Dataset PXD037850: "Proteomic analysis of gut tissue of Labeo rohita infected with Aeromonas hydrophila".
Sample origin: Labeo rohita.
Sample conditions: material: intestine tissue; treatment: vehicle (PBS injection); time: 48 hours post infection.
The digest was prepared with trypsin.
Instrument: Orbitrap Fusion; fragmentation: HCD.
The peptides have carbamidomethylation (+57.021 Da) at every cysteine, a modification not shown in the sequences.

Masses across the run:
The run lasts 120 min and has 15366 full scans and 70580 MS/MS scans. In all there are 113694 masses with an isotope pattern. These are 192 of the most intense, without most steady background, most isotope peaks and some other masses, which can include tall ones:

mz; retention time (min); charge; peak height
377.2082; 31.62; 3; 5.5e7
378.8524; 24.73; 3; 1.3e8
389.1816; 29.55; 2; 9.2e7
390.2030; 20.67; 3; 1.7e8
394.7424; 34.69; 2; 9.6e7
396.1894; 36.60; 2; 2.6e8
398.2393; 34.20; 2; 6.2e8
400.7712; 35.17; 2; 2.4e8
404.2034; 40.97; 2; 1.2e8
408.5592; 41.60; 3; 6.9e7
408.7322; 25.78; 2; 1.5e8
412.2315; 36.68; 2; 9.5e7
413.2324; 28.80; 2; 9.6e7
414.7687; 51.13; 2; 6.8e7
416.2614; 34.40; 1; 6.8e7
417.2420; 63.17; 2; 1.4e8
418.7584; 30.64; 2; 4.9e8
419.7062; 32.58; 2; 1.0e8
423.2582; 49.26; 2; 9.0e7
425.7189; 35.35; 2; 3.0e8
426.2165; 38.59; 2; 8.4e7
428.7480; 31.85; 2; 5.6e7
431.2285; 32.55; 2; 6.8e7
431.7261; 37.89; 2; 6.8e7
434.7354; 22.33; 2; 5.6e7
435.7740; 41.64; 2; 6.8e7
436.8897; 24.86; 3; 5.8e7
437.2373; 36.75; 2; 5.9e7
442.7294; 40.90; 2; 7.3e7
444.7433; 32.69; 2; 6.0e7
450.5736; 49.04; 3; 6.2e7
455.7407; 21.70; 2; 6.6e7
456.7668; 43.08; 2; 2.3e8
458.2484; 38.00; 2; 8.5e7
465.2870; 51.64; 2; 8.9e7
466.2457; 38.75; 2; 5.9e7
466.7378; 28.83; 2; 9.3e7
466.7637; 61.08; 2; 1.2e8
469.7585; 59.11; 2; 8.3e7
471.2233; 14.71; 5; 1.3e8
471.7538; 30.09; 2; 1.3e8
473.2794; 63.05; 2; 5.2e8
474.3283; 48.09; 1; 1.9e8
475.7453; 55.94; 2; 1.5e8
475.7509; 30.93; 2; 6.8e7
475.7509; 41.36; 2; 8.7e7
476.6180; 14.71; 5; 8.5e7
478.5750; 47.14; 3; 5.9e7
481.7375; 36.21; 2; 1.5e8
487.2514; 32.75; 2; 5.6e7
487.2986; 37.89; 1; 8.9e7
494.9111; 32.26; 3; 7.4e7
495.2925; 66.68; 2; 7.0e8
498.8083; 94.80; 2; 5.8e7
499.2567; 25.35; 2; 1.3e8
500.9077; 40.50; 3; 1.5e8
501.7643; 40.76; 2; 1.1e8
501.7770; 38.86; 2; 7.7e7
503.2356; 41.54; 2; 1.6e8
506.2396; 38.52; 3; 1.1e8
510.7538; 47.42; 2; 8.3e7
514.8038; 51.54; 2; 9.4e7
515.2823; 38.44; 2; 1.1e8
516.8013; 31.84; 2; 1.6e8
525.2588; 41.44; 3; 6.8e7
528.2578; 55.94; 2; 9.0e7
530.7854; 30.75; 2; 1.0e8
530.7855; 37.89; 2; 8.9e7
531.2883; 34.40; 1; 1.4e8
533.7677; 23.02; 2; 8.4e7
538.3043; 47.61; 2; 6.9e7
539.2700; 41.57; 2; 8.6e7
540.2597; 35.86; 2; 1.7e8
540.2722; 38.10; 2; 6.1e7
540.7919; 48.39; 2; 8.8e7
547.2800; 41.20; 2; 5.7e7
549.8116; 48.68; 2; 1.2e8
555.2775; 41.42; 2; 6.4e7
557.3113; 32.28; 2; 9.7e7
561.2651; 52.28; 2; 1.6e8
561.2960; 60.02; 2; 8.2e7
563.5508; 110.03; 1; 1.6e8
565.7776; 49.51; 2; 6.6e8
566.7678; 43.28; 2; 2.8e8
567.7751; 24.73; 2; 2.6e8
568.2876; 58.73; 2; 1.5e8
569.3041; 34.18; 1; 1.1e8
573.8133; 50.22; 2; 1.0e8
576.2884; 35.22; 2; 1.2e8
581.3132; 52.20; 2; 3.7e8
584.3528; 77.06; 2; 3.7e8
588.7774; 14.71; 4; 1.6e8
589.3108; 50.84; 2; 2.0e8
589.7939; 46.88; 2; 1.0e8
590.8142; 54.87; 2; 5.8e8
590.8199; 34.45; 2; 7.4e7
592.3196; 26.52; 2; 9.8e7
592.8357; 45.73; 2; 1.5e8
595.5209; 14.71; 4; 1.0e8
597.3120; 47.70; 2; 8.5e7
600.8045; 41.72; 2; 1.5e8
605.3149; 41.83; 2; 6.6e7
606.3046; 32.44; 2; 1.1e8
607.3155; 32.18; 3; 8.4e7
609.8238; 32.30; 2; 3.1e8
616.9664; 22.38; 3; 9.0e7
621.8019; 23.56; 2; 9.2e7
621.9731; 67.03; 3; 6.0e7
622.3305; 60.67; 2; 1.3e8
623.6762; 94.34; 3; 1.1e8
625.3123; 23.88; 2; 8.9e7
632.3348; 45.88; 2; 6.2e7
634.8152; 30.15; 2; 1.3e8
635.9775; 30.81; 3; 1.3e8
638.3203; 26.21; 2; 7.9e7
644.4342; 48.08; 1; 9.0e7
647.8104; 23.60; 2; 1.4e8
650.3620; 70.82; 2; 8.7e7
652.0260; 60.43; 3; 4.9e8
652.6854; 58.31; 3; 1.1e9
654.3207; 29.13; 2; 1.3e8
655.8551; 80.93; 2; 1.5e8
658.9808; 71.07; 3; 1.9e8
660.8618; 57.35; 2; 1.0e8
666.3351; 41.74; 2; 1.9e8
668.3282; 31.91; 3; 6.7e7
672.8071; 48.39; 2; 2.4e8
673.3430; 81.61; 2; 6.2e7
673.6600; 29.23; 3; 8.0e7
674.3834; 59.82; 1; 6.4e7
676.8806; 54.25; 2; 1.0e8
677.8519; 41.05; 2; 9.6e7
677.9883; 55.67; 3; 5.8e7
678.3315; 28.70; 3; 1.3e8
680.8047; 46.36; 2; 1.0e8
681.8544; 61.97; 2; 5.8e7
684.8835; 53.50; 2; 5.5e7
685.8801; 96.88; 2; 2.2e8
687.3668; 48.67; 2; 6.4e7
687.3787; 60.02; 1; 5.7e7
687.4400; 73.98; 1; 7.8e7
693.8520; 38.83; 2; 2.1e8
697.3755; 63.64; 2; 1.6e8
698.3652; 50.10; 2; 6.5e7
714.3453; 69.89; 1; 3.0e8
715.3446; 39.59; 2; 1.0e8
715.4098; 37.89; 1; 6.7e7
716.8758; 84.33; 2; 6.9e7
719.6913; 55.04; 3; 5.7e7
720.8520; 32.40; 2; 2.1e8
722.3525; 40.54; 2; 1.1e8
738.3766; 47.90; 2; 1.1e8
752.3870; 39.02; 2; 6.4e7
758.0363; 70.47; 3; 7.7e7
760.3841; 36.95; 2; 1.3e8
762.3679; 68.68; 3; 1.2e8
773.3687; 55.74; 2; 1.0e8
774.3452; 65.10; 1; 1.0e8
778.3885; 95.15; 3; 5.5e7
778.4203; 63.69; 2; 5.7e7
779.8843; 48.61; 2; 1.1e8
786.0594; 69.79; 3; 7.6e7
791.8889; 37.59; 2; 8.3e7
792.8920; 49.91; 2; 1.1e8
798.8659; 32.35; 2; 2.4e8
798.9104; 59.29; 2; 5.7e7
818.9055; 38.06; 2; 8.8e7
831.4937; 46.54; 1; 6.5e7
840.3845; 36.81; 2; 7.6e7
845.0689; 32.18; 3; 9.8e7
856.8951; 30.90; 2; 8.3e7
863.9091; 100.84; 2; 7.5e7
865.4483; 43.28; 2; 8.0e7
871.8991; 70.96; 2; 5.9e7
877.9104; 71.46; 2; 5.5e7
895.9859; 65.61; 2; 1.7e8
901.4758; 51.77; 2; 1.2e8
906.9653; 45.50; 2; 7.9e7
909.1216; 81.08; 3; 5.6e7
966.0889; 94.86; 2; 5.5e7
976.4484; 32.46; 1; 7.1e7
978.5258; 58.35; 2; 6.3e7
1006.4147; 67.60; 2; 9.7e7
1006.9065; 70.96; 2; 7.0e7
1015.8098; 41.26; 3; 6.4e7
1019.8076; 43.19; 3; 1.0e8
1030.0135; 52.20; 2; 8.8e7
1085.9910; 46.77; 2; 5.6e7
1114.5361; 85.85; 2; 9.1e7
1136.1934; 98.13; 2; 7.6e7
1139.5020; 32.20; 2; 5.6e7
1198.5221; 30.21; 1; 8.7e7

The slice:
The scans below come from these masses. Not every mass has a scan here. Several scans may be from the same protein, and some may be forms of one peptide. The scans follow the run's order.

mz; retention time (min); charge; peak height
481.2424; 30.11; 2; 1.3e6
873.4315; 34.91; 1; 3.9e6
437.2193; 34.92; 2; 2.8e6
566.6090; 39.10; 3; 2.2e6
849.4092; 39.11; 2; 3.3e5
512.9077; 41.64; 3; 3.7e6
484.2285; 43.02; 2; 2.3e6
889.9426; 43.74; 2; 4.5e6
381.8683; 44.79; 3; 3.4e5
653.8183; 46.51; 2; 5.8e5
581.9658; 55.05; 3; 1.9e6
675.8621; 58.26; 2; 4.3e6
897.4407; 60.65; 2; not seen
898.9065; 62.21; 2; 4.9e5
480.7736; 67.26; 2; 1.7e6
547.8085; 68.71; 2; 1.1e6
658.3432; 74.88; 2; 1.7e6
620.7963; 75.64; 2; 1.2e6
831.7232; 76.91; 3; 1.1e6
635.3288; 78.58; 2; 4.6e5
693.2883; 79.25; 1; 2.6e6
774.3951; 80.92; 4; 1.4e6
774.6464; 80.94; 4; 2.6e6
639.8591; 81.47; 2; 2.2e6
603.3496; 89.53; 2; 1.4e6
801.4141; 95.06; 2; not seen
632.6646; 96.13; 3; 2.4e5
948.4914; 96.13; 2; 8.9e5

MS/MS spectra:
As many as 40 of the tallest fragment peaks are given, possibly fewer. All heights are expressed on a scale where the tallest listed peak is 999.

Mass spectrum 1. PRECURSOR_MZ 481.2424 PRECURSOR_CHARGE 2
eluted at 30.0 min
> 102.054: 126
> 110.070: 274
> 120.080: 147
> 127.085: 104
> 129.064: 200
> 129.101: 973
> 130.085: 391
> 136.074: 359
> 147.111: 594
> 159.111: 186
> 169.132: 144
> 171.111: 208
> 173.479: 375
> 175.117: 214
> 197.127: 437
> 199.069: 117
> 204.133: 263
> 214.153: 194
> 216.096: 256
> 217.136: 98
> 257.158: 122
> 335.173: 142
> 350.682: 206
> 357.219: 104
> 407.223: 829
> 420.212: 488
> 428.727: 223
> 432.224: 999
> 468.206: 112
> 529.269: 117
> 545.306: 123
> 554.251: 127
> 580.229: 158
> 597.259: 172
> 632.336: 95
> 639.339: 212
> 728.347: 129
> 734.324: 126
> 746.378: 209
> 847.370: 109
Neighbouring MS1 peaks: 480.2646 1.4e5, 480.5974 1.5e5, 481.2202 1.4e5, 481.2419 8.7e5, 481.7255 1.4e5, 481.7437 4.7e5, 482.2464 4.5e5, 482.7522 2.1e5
Candidate: TNNSIPMGK (99%)
From: Wings apart-like protein homolog (ROHU_036251, A0A498NCJ1)
Peak assignments:
ion	m/z
y1-H2O	129.101
y1-NH3	130.085
y1	147.111
b2-NH3	199.069
y2	204.133
b2	216.096
y3	335.173
y4	432.224
y5	545.306
y6	632.336
y7	746.378

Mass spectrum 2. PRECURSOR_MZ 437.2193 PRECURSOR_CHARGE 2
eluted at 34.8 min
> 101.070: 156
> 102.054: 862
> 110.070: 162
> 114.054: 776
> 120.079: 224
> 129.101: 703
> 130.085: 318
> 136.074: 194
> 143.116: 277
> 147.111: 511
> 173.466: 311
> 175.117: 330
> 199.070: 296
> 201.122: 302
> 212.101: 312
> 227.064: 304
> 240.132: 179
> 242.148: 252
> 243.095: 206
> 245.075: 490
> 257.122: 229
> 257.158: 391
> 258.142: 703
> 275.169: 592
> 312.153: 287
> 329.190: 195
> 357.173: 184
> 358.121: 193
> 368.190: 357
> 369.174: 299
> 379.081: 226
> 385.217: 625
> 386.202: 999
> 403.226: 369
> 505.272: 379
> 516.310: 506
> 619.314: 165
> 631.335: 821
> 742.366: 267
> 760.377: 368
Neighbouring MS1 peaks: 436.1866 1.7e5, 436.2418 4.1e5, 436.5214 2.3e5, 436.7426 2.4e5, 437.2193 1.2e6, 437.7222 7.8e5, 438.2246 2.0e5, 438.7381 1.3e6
Candidate: (ac)-AEDIQQK (99%)
From: Cytochrome c oxidase subunit (ROHU_021220, A0A498N177)
Peak assignments:
ion	m/z
imm(Q)	101.070
imm(E)	102.054
b1	114.054
y1-H2O	129.101
y1-NH3	130.085
y1	147.111
internal-ED-H2O	227.064
internal-IQ	242.148
b2	243.095
internal-ED	245.075
internal-QQ	257.122
y2-H2O	257.158
y2-NH3	258.142
y2	275.169
internal-DIQ	357.173
b3	358.121
y3-H2O	385.217
y3-NH3	386.202
y3	403.226
y4	516.310
y5	631.335
y6-H2O	742.366
y6	760.377

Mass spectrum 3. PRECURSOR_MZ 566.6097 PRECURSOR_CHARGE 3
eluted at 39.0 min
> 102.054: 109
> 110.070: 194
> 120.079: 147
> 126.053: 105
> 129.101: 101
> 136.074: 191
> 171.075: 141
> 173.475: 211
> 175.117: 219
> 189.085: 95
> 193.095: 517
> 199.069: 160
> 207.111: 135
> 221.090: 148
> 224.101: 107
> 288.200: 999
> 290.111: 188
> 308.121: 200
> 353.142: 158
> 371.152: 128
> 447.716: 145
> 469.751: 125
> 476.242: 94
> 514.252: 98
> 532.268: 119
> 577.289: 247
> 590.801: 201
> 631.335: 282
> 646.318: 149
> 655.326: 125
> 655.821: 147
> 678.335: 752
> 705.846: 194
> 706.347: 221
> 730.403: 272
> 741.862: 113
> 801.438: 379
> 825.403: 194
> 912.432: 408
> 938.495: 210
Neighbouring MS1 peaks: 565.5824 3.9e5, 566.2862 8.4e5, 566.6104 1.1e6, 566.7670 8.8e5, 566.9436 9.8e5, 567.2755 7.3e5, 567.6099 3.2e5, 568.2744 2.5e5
Candidate: ESATENQHAVVEDLR (99%)
From: Wings apart-like protein homolog (ROHU_036251, A0A498NCJ1)
Peak assignments:
ion	m/z
a1	102.054
imm(H)	110.070
y1	175.117
a2	189.085
b2-H2O	199.069
y2	288.200
b4-H2O	371.152
y8^2	469.751
y4-H2O	514.252
y4	532.268
y10^2	590.801
y5	631.335
y11-H2O^2	646.318
y11^2	655.326
y11^2 13C	655.821
y12^2	705.846
y12^2 13C	706.347
y6	730.403
y7	801.438
y8	938.495
Looks chimeric with: GYSFTTTAER [z=2] - b2 221.090, b3 308.121, y4 476.242, y5 577.289, y6 678.335, y7 825.403, y8 912.432

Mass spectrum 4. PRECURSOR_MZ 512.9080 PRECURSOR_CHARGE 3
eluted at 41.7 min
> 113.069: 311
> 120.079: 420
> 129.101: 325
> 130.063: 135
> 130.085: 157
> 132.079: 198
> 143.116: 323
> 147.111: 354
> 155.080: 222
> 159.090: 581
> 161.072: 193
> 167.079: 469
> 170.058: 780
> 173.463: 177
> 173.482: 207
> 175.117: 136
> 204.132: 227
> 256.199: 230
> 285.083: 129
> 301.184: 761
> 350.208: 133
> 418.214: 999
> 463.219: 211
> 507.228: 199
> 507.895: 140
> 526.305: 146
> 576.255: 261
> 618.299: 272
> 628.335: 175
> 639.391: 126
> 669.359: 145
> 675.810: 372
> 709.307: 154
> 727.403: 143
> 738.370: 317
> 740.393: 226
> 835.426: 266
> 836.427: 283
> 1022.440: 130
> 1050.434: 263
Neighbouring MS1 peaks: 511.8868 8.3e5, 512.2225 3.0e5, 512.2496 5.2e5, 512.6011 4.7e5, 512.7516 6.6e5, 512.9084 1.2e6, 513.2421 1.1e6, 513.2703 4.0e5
Candidate: WDTQREDGTFPGK (90%)
From: Cytochrome c oxidase subunit (ROHU_021220, A0A498N177)
Peak assignments:
ion	m/z
imm(F)	120.079
y1-H2O	129.101
y1-NH3	130.085
y1	147.111
imm(W)	159.090
y2	204.132
y3	301.184
precursor-NH3^3	507.228
y11^2	618.299
y12^2	675.810

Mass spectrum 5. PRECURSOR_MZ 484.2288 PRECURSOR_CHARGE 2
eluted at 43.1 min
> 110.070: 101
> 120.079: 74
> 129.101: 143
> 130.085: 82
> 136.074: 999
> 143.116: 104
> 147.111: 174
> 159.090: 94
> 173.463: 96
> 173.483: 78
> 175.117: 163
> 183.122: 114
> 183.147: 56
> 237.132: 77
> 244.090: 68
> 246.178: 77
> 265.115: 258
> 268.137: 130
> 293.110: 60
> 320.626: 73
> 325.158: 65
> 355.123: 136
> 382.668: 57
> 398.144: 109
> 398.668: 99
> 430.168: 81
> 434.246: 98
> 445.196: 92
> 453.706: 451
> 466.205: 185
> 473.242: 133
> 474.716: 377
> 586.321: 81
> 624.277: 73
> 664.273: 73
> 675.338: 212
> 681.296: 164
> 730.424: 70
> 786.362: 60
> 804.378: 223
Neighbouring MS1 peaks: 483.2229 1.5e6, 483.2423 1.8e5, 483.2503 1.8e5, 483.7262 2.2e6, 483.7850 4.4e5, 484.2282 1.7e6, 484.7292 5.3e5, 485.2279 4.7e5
Candidate: YEENWVK (98%)
From: Wings apart-like protein homolog (ROHU_036251, A0A498NCJ1)
Peak assignments:
ion	m/z
y1-H2O	129.101
y1-NH3	130.085
imm(Y)	136.074
y1	147.111
imm(W)	159.090
y2	246.178
a2	265.115
b2	293.110
internal-ENW	430.168
y5	675.338
y6-H2O	786.362
y6	804.378

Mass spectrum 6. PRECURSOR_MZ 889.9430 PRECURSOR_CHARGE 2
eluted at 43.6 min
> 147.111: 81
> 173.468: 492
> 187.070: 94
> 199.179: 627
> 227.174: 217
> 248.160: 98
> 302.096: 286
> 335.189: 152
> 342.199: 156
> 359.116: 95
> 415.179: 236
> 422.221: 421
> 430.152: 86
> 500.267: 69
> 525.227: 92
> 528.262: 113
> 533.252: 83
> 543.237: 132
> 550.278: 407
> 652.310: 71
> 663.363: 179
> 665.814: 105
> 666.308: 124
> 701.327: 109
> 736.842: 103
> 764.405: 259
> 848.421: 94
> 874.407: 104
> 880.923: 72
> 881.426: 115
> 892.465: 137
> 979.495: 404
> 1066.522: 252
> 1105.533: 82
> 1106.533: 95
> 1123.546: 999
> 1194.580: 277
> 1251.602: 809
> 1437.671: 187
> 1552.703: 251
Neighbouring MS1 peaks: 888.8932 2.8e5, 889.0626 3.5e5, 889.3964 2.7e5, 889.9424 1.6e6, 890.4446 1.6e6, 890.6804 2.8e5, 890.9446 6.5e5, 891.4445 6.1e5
Candidate: LLDGEGAGSSQTIQSSTK (99%)
From: Type I cytoskeletal 13-like protein (ROHU_035634, A0A498NRP5)
Peak assignments:
ion	m/z
y1	147.111
internal-GE	187.070
a2	199.179
b2	227.174
y2	248.160
internal-DGE	302.096
y3	335.189
b3	342.199
internal-DGEG	359.116
internal-LDGE	415.179
y4	422.221
a5	500.267
b5	528.262
y5-NH3	533.252
y5	550.278
y6	663.363
y7	764.405
precursor-H2O^2	880.923
precursor-NH3^2	881.426
y8	892.465
y9	979.495
y10	1066.522
y11-H2O	1105.533
y11-NH3	1106.533
y11	1123.546
y12	1194.580
y13	1251.602
y15	1437.671
y16	1552.703

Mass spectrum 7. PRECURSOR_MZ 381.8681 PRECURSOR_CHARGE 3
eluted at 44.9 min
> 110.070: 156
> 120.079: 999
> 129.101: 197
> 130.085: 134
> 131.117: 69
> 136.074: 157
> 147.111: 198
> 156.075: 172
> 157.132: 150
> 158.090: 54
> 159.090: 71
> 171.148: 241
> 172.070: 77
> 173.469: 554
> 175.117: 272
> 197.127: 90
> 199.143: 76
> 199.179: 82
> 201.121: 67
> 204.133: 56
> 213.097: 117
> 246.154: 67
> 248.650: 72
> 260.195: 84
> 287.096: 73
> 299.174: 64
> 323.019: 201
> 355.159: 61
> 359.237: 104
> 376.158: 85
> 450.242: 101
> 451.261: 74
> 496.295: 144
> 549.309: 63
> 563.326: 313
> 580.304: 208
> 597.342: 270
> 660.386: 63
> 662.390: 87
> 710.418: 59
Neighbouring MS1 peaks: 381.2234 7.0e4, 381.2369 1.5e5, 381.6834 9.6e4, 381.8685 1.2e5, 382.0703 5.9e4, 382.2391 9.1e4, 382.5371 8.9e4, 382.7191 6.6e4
Candidate: FGNDITHLAR (99%)
From: Nuclear protein localization protein 4 homolog (ROHU_030956, A0A498LR06)
Peak assignments:
ion	m/z
imm(H)	110.070
imm(F)	120.079
y1-NH3	158.090
y1	175.117
y2	246.154
y4^2	248.650
internal-GND	287.096
y5^2	299.174
y3	359.237
y4	496.295
y5	597.342
y6	710.418

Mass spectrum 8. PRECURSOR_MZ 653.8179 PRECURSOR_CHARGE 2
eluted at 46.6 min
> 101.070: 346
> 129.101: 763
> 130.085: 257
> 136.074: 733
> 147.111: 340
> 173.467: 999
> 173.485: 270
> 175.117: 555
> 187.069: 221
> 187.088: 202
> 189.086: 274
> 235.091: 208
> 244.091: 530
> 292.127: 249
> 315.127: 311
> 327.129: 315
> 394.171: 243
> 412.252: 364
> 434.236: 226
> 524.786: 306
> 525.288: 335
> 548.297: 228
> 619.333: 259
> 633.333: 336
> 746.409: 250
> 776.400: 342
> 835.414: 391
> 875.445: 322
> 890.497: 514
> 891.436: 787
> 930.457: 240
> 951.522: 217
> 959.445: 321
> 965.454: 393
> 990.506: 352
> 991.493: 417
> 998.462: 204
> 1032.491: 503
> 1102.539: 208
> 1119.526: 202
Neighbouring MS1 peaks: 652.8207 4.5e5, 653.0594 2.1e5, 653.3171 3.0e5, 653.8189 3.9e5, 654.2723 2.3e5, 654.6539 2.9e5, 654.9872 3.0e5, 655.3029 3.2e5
Candidate: TSNEELAQTWK (90%)
From: Nuclear protein localization protein 4 homolog (ROHU_030956, A0A498LR06)
Peak assignments:
ion	m/z
imm(Q)	101.070
y1-H2O	129.101
y1-NH3	130.085
y1	147.111
b2	189.086
y3	434.236
y5	633.333
y6	746.409
y7	875.445

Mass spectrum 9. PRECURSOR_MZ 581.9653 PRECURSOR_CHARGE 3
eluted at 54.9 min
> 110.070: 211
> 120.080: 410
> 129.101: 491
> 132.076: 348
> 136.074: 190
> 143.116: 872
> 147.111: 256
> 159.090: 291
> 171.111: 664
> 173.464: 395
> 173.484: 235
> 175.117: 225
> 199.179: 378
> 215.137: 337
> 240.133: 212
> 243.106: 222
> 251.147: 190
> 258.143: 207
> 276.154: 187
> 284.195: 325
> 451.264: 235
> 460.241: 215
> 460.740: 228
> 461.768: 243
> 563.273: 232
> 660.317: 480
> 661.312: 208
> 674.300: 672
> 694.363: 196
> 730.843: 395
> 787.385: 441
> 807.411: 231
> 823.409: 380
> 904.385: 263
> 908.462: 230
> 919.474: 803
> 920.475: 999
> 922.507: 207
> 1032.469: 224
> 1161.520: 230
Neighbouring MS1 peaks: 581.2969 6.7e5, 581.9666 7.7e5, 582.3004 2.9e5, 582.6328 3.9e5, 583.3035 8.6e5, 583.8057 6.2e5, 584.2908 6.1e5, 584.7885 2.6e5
Candidate: VALIWEKDEPGTEEK (99%)
From: Wings apart-like protein homolog (ROHU_036251, A0A498NCJ1)
Peak assignments:
ion	m/z
y1-H2O	129.101
a2	143.116
y1	147.111
imm(W)	159.090
b2	171.111
y2-H2O	258.143
y2	276.154
b3	284.195
y6	660.317
y11^2	674.300
y12^2	730.843
y13^2	787.385
y8	904.385
y9	1032.469
y10	1161.520

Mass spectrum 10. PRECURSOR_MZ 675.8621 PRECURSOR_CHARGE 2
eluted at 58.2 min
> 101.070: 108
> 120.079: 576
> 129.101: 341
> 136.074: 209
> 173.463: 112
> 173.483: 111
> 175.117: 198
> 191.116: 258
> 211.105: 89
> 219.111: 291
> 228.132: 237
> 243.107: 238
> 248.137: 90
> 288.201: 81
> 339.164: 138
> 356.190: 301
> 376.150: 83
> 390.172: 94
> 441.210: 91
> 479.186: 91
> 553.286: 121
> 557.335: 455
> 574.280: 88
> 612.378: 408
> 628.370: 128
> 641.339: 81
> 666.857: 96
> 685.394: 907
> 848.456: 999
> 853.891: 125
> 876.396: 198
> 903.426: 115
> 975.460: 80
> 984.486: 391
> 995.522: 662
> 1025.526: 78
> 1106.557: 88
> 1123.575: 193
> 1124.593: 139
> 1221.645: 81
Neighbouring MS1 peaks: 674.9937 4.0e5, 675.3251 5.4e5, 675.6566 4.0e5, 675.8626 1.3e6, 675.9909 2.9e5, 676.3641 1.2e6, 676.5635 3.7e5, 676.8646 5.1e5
Candidate: INQFYGAPTAIR (99%)
From: Wings apart-like protein homolog (ROHU_036251, A0A498NCJ1)
Peak assignments:
ion	m/z
imm(Q)	101.070
imm(F)	120.079
imm(Y)	136.074
y1	175.117
b2-NH3	211.105
b2	228.132
internal-NQ	243.107
y2	288.201
b3-NH3	339.164
b3	356.190
internal-NQF	390.172
y10-H2O^2	553.286
y5	557.335
y6	628.370
precursor-H2O^2	666.857
y7	685.394
y8	848.456
y9	995.522
y10-NH3	1106.557
y10	1123.575

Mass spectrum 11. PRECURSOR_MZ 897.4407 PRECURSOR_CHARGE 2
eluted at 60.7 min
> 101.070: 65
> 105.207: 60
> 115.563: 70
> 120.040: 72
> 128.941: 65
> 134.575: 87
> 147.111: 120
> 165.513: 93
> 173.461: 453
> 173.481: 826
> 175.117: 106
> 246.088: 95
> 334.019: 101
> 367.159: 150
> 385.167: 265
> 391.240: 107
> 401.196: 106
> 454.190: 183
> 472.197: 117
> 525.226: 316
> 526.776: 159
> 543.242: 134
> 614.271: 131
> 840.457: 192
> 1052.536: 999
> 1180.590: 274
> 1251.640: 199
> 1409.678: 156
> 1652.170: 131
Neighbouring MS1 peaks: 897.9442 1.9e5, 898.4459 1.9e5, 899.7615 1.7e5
Candidate: SN(-nh3)SISAAQPDLSSHLAGR (35%) or something unlisted (65%)
From: Wings apart-like protein homolog (ROHU_036251, A0A498NCJ1), if the peptide is right
Peak assignments:
ion	m/z
imm(Q)	101.070
y1	175.117
b4-H2O	367.159
b4	385.167
b5-H2O	454.190
b5	472.197
b6-H2O	525.226
y10^2	526.776
b6	543.242
b7	614.271
y8	840.457
y10	1052.536
y11	1180.590
y12	1251.640
y14	1409.678

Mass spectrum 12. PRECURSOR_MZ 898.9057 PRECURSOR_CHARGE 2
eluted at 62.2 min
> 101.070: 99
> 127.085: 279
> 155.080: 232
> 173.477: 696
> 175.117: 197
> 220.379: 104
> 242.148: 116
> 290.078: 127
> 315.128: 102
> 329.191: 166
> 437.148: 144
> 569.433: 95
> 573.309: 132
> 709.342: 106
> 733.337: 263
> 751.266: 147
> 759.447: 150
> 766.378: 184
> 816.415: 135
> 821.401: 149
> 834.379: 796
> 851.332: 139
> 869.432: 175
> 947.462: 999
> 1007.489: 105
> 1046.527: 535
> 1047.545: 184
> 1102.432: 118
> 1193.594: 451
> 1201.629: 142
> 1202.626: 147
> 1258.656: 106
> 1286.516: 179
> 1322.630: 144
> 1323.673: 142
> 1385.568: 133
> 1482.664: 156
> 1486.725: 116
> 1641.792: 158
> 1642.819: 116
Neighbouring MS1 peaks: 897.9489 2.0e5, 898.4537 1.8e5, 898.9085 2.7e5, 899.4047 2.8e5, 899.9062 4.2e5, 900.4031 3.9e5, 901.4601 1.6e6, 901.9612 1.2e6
Candidate: DAQCEFVITCNQGVR (99%)
From: Wings apart-like protein homolog (ROHU_036251, A0A498NCJ1)
Peak assignments:
ion	m/z
imm(Q)	101.070
y1	175.117
internal-CE	290.078
b3	315.128
y5	573.309
y6	733.337
b6	751.266
y7	834.379
y8	947.462
y9	1046.527
y10	1193.594
y11	1322.630
y12	1482.664

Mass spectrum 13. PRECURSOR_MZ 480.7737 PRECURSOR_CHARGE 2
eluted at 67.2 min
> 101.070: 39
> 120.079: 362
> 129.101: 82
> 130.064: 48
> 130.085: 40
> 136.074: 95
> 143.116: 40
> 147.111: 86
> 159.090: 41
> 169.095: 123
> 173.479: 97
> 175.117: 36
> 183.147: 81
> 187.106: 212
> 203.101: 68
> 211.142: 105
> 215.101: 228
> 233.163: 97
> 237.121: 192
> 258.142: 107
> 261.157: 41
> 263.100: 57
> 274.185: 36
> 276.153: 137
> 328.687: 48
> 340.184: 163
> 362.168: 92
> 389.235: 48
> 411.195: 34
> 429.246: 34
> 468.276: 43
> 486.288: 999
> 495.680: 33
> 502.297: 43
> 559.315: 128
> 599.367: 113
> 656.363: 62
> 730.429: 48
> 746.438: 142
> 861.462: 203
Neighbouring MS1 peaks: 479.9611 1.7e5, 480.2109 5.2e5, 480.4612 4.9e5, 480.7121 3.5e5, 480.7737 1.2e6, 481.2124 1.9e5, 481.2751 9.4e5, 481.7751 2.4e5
Candidate: VDFIPLEK (99%)
From: O-acetyl-ADP-ribose deacetylase MACROD1 (H4Q32_021022, A0ABQ8M254)
Peak assignments:
ion	m/z
imm(F)	120.079
y1-H2O	129.101
y1-NH3	130.085
y1	147.111
internal-IP-CO	183.147
a2	187.106
internal-IP	211.142
b2	215.101
internal-FI-CO	233.163
y2-H2O	258.142
internal-FI	261.157
internal-DF	263.100
y2	276.153
internal-PLE	340.184
b3	362.168
y3	389.235
y4-H2O	468.276
y4	486.288
y5	599.367
y6	746.438
y7	861.462

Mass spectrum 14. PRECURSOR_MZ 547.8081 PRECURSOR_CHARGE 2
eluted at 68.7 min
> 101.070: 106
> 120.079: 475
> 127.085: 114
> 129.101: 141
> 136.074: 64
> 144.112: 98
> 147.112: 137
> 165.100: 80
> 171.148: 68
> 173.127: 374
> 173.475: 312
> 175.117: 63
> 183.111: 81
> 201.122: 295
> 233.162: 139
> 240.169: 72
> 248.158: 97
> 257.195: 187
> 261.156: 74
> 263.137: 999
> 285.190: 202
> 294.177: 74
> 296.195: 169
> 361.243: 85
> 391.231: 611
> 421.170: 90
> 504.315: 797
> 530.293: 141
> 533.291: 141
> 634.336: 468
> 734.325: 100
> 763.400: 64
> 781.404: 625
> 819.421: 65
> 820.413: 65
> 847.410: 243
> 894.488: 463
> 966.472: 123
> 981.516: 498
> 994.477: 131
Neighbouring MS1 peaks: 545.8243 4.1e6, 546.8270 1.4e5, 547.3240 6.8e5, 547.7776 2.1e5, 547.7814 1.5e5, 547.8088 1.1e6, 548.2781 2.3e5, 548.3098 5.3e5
Candidate: ISLFTGDITK (99%)
From: O-acetyl-ADP-ribose deacetylase MACROD1 (H4Q32_021022, A0ABQ8M254)
Peak assignments:
ion	m/z
imm(F)	120.079
y1-H2O	129.101
y1	147.112
a2	173.127
b2-H2O	183.111
b2	201.122
internal-LF-CO	233.162
y2	248.158
internal-LF	261.156
b3-H2O	296.195
y3	361.243
internal-FTGD	421.170
y5	533.291
y6	634.336
y7-H2O	763.400
y7	781.404
y8	894.488
y9	981.516

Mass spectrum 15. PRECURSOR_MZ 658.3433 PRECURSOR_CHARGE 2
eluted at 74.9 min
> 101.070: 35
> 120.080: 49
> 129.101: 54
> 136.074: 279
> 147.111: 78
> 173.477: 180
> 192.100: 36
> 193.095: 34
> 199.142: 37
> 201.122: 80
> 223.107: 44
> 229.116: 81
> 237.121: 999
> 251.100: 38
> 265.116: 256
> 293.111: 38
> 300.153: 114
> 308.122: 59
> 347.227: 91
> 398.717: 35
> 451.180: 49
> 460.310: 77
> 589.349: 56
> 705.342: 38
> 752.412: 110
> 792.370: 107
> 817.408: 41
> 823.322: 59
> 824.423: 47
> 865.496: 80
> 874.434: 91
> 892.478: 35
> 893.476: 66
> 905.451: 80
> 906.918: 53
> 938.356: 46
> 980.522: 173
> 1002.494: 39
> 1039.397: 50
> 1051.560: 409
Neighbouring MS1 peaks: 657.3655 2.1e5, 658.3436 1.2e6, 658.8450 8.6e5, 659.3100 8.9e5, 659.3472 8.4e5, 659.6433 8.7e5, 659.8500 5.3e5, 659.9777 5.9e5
Candidate: TYADLYELSIK (99%)
From: Wings apart-like protein homolog (ROHU_036251, A0A498NCJ1)
Peak assignments:
ion	m/z
y1-H2O	129.101
imm(Y)	136.074
y1	147.111
internal-LS	201.122
internal-DL	229.116
a2	237.121
b2	265.116
internal-YE	293.111
internal-ADL	300.153
y3	347.227
b4	451.180
y4	460.310
y5	589.349
y6	752.412
y7	865.496
y8	980.522
y9	1051.560

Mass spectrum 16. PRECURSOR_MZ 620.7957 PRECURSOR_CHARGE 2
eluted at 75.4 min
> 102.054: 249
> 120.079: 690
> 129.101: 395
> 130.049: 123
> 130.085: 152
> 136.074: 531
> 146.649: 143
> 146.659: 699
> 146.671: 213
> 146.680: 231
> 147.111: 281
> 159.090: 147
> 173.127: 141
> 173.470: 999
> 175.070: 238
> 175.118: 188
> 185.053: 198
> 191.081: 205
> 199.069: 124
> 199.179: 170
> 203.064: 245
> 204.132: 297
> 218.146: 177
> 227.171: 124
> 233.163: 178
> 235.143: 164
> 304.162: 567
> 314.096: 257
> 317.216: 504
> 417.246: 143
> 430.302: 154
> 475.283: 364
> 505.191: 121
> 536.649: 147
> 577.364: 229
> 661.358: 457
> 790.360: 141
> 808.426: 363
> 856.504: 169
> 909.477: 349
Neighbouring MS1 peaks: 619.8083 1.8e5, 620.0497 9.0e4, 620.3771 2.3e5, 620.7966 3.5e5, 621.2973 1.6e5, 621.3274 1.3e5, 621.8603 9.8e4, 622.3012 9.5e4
Candidate: DSETFWGSIAK (99%)
From: Wings apart-like protein homolog (ROHU_036251, A0A498NCJ1)
Peak assignments:
ion	m/z
imm(E)	102.054
imm(F)	120.079
y1-H2O	129.101
y1-NH3	130.085
y1	147.111
imm(W)	159.090
a2	175.070
b2-H2O	185.053
b2	203.064
y2	218.146
b3-H2O	314.096
y5	475.283
y6	661.358
y7	808.426
y8	909.477

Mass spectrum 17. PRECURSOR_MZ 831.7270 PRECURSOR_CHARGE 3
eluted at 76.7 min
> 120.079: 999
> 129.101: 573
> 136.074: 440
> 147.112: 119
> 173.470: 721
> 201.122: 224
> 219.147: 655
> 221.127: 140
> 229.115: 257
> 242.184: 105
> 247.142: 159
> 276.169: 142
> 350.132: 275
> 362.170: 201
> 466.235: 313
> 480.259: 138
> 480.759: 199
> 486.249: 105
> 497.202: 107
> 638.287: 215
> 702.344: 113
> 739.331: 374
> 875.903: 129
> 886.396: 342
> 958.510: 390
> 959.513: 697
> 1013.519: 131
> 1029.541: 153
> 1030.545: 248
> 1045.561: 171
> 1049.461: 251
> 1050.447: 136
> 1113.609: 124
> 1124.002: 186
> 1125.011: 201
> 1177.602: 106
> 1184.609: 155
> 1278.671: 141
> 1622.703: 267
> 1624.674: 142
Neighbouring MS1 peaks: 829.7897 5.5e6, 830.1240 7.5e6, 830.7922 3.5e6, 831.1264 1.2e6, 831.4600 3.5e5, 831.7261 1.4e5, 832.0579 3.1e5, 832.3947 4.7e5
Candidate: FVDAYFKPYQGQYFTGDGAYR (90%)
From: Wings apart-like protein homolog (ROHU_036251, A0A498NCJ1)
Peak assignments:
ion	m/z
imm(F)	120.079
imm(Y)	136.074
a2	219.147
b2	247.142
internal-FK	276.169
internal-DAY	350.132
b3	362.170
y4	466.235
internal-DAYF	497.202
y6	638.287
y7	739.331
y15^2	875.903
y8	886.396
y9	1049.461
y19^2	1124.002
y14	1622.703

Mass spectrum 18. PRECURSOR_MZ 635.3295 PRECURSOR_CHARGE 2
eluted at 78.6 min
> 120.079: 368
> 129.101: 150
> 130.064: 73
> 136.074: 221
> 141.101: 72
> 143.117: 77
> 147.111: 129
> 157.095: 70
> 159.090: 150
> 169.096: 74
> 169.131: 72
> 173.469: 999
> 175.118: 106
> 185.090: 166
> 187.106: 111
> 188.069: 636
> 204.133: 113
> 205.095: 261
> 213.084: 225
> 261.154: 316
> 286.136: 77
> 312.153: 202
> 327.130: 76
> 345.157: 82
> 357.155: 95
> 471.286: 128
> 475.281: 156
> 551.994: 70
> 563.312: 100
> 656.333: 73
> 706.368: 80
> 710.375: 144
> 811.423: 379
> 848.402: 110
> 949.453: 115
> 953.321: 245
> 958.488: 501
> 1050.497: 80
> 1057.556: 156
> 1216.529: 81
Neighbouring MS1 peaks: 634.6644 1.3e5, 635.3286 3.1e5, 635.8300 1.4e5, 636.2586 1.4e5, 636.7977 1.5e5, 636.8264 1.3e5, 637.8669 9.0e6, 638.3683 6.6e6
Candidate: DPVFTFSSTLR (99%)
From: Nuclear protein localization protein 4 homolog (ROHU_030956, A0A498LR06)
Peak assignments:
ion	m/z
imm(F)	120.079
y1	175.118
a2	185.090
b2	213.084
b3	312.153
y5	563.312
y6	710.375
y7	811.423
y8	958.488
y9	1057.556

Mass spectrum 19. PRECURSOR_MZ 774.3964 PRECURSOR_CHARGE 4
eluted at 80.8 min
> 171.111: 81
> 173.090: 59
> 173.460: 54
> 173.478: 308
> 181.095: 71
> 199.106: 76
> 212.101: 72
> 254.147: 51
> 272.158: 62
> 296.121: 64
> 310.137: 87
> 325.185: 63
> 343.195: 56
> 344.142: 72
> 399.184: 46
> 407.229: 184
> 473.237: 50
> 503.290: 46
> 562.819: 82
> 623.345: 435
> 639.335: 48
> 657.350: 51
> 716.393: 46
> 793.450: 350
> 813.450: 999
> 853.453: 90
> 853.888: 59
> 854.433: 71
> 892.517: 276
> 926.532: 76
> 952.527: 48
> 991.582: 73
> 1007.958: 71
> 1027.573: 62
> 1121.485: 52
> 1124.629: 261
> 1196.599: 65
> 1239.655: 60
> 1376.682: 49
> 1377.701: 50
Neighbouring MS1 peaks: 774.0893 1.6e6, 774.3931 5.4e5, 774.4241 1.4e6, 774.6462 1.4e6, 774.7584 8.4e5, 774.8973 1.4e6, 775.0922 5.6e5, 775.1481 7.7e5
Candidate: LGTAEIEDALDEHPDVPETAVVGIPHEIK (90%)
From: Wings apart-like protein homolog (ROHU_036251, A0A498NCJ1)
Peak assignments:
ion	m/z
b2	171.111
b3-H2O	254.147
b3	272.158
b4-H2O	325.185
b4	343.195
internal-PETA	399.184
y5	623.345
y7	793.450
y8	892.517
y9	991.582
b19-H2O^2	1007.958
y25^2	1376.682

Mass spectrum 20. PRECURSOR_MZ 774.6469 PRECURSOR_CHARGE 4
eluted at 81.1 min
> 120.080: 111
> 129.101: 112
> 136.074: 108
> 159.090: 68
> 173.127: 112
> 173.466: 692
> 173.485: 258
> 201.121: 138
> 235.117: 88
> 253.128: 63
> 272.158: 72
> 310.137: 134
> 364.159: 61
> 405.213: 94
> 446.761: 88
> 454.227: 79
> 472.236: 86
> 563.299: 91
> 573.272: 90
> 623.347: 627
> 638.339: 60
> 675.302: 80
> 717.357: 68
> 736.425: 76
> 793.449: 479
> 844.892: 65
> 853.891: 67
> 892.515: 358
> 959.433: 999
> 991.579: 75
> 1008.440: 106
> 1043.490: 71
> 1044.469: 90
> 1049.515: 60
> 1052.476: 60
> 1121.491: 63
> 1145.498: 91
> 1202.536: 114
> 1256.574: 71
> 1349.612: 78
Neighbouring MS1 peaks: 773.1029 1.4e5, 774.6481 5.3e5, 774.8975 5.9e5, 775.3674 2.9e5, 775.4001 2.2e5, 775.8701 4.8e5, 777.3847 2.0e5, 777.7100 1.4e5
Candidate: LGTAEIEDALDEHPDVPETAVVGIPHEIK at M+1 (90%)
From: Wings apart-like protein homolog (ROHU_036251, A0A498NCJ1)
Peak assignments:
ion	m/z
y1-H2O	129.101
b3	272.158
internal-EHP	364.159
y8^2	446.761
b5-H2O	454.227
b5	472.236
y5	623.347
y12-NH3^2	638.339
y6	736.425
y7	793.449
y8	892.515
y9	991.579
b20^2	1052.476

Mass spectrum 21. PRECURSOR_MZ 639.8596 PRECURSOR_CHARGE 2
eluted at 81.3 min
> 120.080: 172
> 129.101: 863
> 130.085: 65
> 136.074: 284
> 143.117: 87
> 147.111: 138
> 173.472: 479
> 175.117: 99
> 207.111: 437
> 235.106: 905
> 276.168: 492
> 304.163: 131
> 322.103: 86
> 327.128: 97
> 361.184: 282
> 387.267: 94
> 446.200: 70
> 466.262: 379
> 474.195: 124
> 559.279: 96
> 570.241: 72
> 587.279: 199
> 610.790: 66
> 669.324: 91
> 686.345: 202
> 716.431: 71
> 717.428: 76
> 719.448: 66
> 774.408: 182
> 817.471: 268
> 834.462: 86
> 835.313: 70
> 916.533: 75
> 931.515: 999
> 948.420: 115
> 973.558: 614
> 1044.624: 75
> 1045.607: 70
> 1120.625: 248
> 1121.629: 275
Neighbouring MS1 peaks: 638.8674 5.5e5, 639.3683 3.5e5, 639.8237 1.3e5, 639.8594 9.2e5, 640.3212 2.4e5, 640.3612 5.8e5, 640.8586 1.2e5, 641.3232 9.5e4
Candidate: YAIPDNFLVVK (99%)
From: Wings apart-like protein homolog (ROHU_036251, A0A498NCJ1)
Peak assignments:
ion	m/z
imm(F)	120.080
y1-H2O	129.101
y1-NH3	130.085
imm(Y)	136.074
y1	147.111
a2	207.111
b2	235.106
internal-PDN	327.128
y8^2	466.262
internal-PDNF	474.195
internal-PDNFL	587.279
internal-PDNFLV	686.345
y6	719.448
y7	834.462
y8	931.515

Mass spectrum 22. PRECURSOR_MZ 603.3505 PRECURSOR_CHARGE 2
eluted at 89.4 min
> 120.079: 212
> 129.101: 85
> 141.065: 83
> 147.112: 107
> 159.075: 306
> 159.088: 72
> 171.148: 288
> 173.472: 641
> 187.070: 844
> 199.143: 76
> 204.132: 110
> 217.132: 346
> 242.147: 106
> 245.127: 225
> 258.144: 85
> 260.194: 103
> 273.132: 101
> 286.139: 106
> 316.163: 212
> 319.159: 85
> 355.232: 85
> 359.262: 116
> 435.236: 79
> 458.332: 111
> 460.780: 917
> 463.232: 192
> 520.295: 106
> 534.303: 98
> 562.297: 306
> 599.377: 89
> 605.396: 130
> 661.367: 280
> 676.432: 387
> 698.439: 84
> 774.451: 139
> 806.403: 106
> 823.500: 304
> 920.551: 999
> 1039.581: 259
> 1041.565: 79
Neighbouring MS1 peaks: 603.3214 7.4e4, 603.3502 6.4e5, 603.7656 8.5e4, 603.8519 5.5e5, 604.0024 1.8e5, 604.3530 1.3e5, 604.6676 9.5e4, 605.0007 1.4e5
Candidate: GEVPFAFVVLK (99%)
From: Wings apart-like protein homolog (ROHU_036251, A0A498NCJ1)
Peak assignments:
ion	m/z
imm(F)	120.079
y1-H2O	129.101
y1	147.112
a2	159.075
internal-VV-CO	171.148
b2	187.070
internal-VV	199.143
internal-PF-CO	217.132
internal-PF	245.127
a3	258.144
y2	260.194
b3	286.139
internal-PFA	316.163
y3	359.262
y4	458.332
y8^2	460.780
internal-PFAF	463.232
internal-PFAFV	562.297
y5	605.396
internal-PFAFVV	661.367
y6	676.432
y7	823.500
y8	920.551
b10-H2O	1041.565

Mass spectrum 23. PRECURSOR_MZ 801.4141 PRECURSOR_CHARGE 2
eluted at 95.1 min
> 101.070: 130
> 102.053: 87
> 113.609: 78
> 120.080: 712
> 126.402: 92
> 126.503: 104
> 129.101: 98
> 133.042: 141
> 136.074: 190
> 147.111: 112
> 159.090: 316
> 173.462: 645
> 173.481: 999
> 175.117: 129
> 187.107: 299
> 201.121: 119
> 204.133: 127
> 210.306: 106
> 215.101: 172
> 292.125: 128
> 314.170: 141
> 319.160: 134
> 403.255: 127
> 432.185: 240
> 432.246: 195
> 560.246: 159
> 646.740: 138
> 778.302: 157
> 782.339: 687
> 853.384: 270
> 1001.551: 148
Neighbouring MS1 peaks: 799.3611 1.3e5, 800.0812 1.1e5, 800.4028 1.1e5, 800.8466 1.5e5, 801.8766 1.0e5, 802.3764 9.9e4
Candidate: not identified

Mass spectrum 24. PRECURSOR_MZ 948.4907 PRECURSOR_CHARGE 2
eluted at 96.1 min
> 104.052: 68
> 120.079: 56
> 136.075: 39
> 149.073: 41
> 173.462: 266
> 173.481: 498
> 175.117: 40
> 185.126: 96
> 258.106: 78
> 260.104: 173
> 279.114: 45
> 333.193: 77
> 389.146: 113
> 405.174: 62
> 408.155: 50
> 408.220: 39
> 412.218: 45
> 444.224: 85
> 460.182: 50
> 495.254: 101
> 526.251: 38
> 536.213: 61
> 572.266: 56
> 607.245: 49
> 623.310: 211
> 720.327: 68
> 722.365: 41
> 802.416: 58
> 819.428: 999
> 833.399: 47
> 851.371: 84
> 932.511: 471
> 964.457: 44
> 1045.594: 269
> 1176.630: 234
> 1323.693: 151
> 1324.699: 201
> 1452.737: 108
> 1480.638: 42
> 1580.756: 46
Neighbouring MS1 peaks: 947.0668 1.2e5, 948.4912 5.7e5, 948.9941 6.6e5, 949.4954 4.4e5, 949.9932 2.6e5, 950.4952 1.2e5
Candidate: LAMQEFMILPVGASNFK (99%)
From: phosphopyruvate hydratase (ROHU_011152, A0A498LMQ3)
Peak assignments:
ion	m/z
imm(M)	104.052
imm(F)	120.079
b2	185.126
internal-QE	258.106
internal-MQ	260.104
internal-FM	279.114
internal-MQE	389.146
internal-QEF	405.174
internal-EFM	408.155
y3	408.220
internal-PVGAS	412.218
b4	444.224
internal-AMQE	460.182
y4	495.254
internal-MQEF	536.213
y6	623.310
b6	720.327
y8	819.428
b7	851.371
y9	932.511
b8	964.457
y10	1045.594
y11	1176.630
y12	1323.693
y12 13C	1324.699
y13	1452.737

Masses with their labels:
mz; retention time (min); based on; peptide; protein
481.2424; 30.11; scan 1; TNNSIPMGK; Wings apart-like protein homolog (A0A498NCJ1)
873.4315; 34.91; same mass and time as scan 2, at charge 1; (ac)-AEDIQQK; Cytochrome c oxidase subunit (A0A498N177)
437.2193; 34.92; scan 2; (ac)-AEDIQQK; Cytochrome c oxidase subunit (A0A498N177)
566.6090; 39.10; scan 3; ESATENQHAVVEDLR; Wings apart-like protein homolog (A0A498NCJ1)
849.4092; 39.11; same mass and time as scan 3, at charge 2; ESATENQHAVVEDLR; Wings apart-like protein homolog (A0A498NCJ1)
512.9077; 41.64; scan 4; WDTQREDGTFPGK; Cytochrome c oxidase subunit (A0A498N177)
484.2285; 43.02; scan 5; YEENWVK; Wings apart-like protein homolog (A0A498NCJ1)
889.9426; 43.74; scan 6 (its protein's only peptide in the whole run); LLDGEGAGSSQTIQSSTK; Type I cytoskeletal 13-like protein (A0A498NRP5) (rests on one peptide)
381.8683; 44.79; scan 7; FGNDITHLAR; Nuclear protein localization protein 4 homolog (A0A498LR06)
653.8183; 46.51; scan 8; TSNEELAQTWK; Nuclear protein localization protein 4 homolog (A0A498LR06)
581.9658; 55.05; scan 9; VALIWEKDEPGTEEK; Wings apart-like protein homolog (A0A498NCJ1)
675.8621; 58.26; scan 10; INQFYGAPTAIR; Wings apart-like protein homolog (A0A498NCJ1)
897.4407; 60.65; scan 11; SN(-nh3)SISAAQPDLSSHLAGR (only a guess); Wings apart-like protein homolog (A0A498NCJ1), if the peptide is right
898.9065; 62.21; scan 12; DAQCEFVITCNQGVR; Wings apart-like protein homolog (A0A498NCJ1)
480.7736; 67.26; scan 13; VDFIPLEK; O-acetyl-ADP-ribose deacetylase MACROD1 (A0ABQ8M254)
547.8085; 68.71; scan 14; ISLFTGDITK; O-acetyl-ADP-ribose deacetylase MACROD1 (A0ABQ8M254)
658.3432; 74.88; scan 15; TYADLYELSIK; Wings apart-like protein homolog (A0A498NCJ1)
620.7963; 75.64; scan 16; DSETFWGSIAK; Wings apart-like protein homolog (A0A498NCJ1)
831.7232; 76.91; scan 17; FVDAYFKPYQGQYFTGDGAYR; Wings apart-like protein homolog (A0A498NCJ1)
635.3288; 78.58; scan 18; DPVFTFSSTLR; Nuclear protein localization protein 4 homolog (A0A498LR06)
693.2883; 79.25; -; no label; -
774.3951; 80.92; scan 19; LGTAEIEDALDEHPDVPETAVVGIPHEIK; Wings apart-like protein homolog (A0A498NCJ1)
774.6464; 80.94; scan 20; LGTAEIEDALDEHPDVPETAVVGIPHEIK at M+1; Wings apart-like protein homolog (A0A498NCJ1)
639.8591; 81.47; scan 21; YAIPDNFLVVK; Wings apart-like protein homolog (A0A498NCJ1)
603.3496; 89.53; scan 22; GEVPFAFVVLK; Wings apart-like protein homolog (A0A498NCJ1)
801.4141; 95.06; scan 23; no label; -
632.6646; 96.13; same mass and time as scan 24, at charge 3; LAMQEFMILPVGASNFK; phosphopyruvate hydratase (A0A498LMQ3)
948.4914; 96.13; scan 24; LAMQEFMILPVGASNFK; phosphopyruvate hydratase (A0A498LMQ3)

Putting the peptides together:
- Scans 1, 3, 5, 9, 10, 12, 15, 16, 17, 19, 20, 21 and 22: 12 peptides of Wings apart-like protein homolog (ROHU_036251, A0A498NCJ1). These scans cover residues 20-41, 89-103, 173-187, 217-225, 344-355, 360-366, 480-500, 523-577 and 587-597 of its 1793 residues. Scan 11 may belong here too.
- Scans 2 and 4: 2 peptides of Cytochrome c oxidase subunit (ROHU_021220, A0A498N177). These scans cover residues 2-8 and 73-85 of its 86 residues.
- Scans 7, 8 and 18: 3 peptides of Nuclear protein localization protein 4 homolog (ROHU_030956, A0A498LR06). These scans cover residues 497-506, 524-534 and 599-609 of its 673 residues.
- Scans 13 and 14: 2 peptides of O-acetyl-ADP-ribose deacetylase MACROD1 (H4Q32_021022, A0ABQ8M254). These scans cover residues 156-163 and 189-198 of its 210 residues.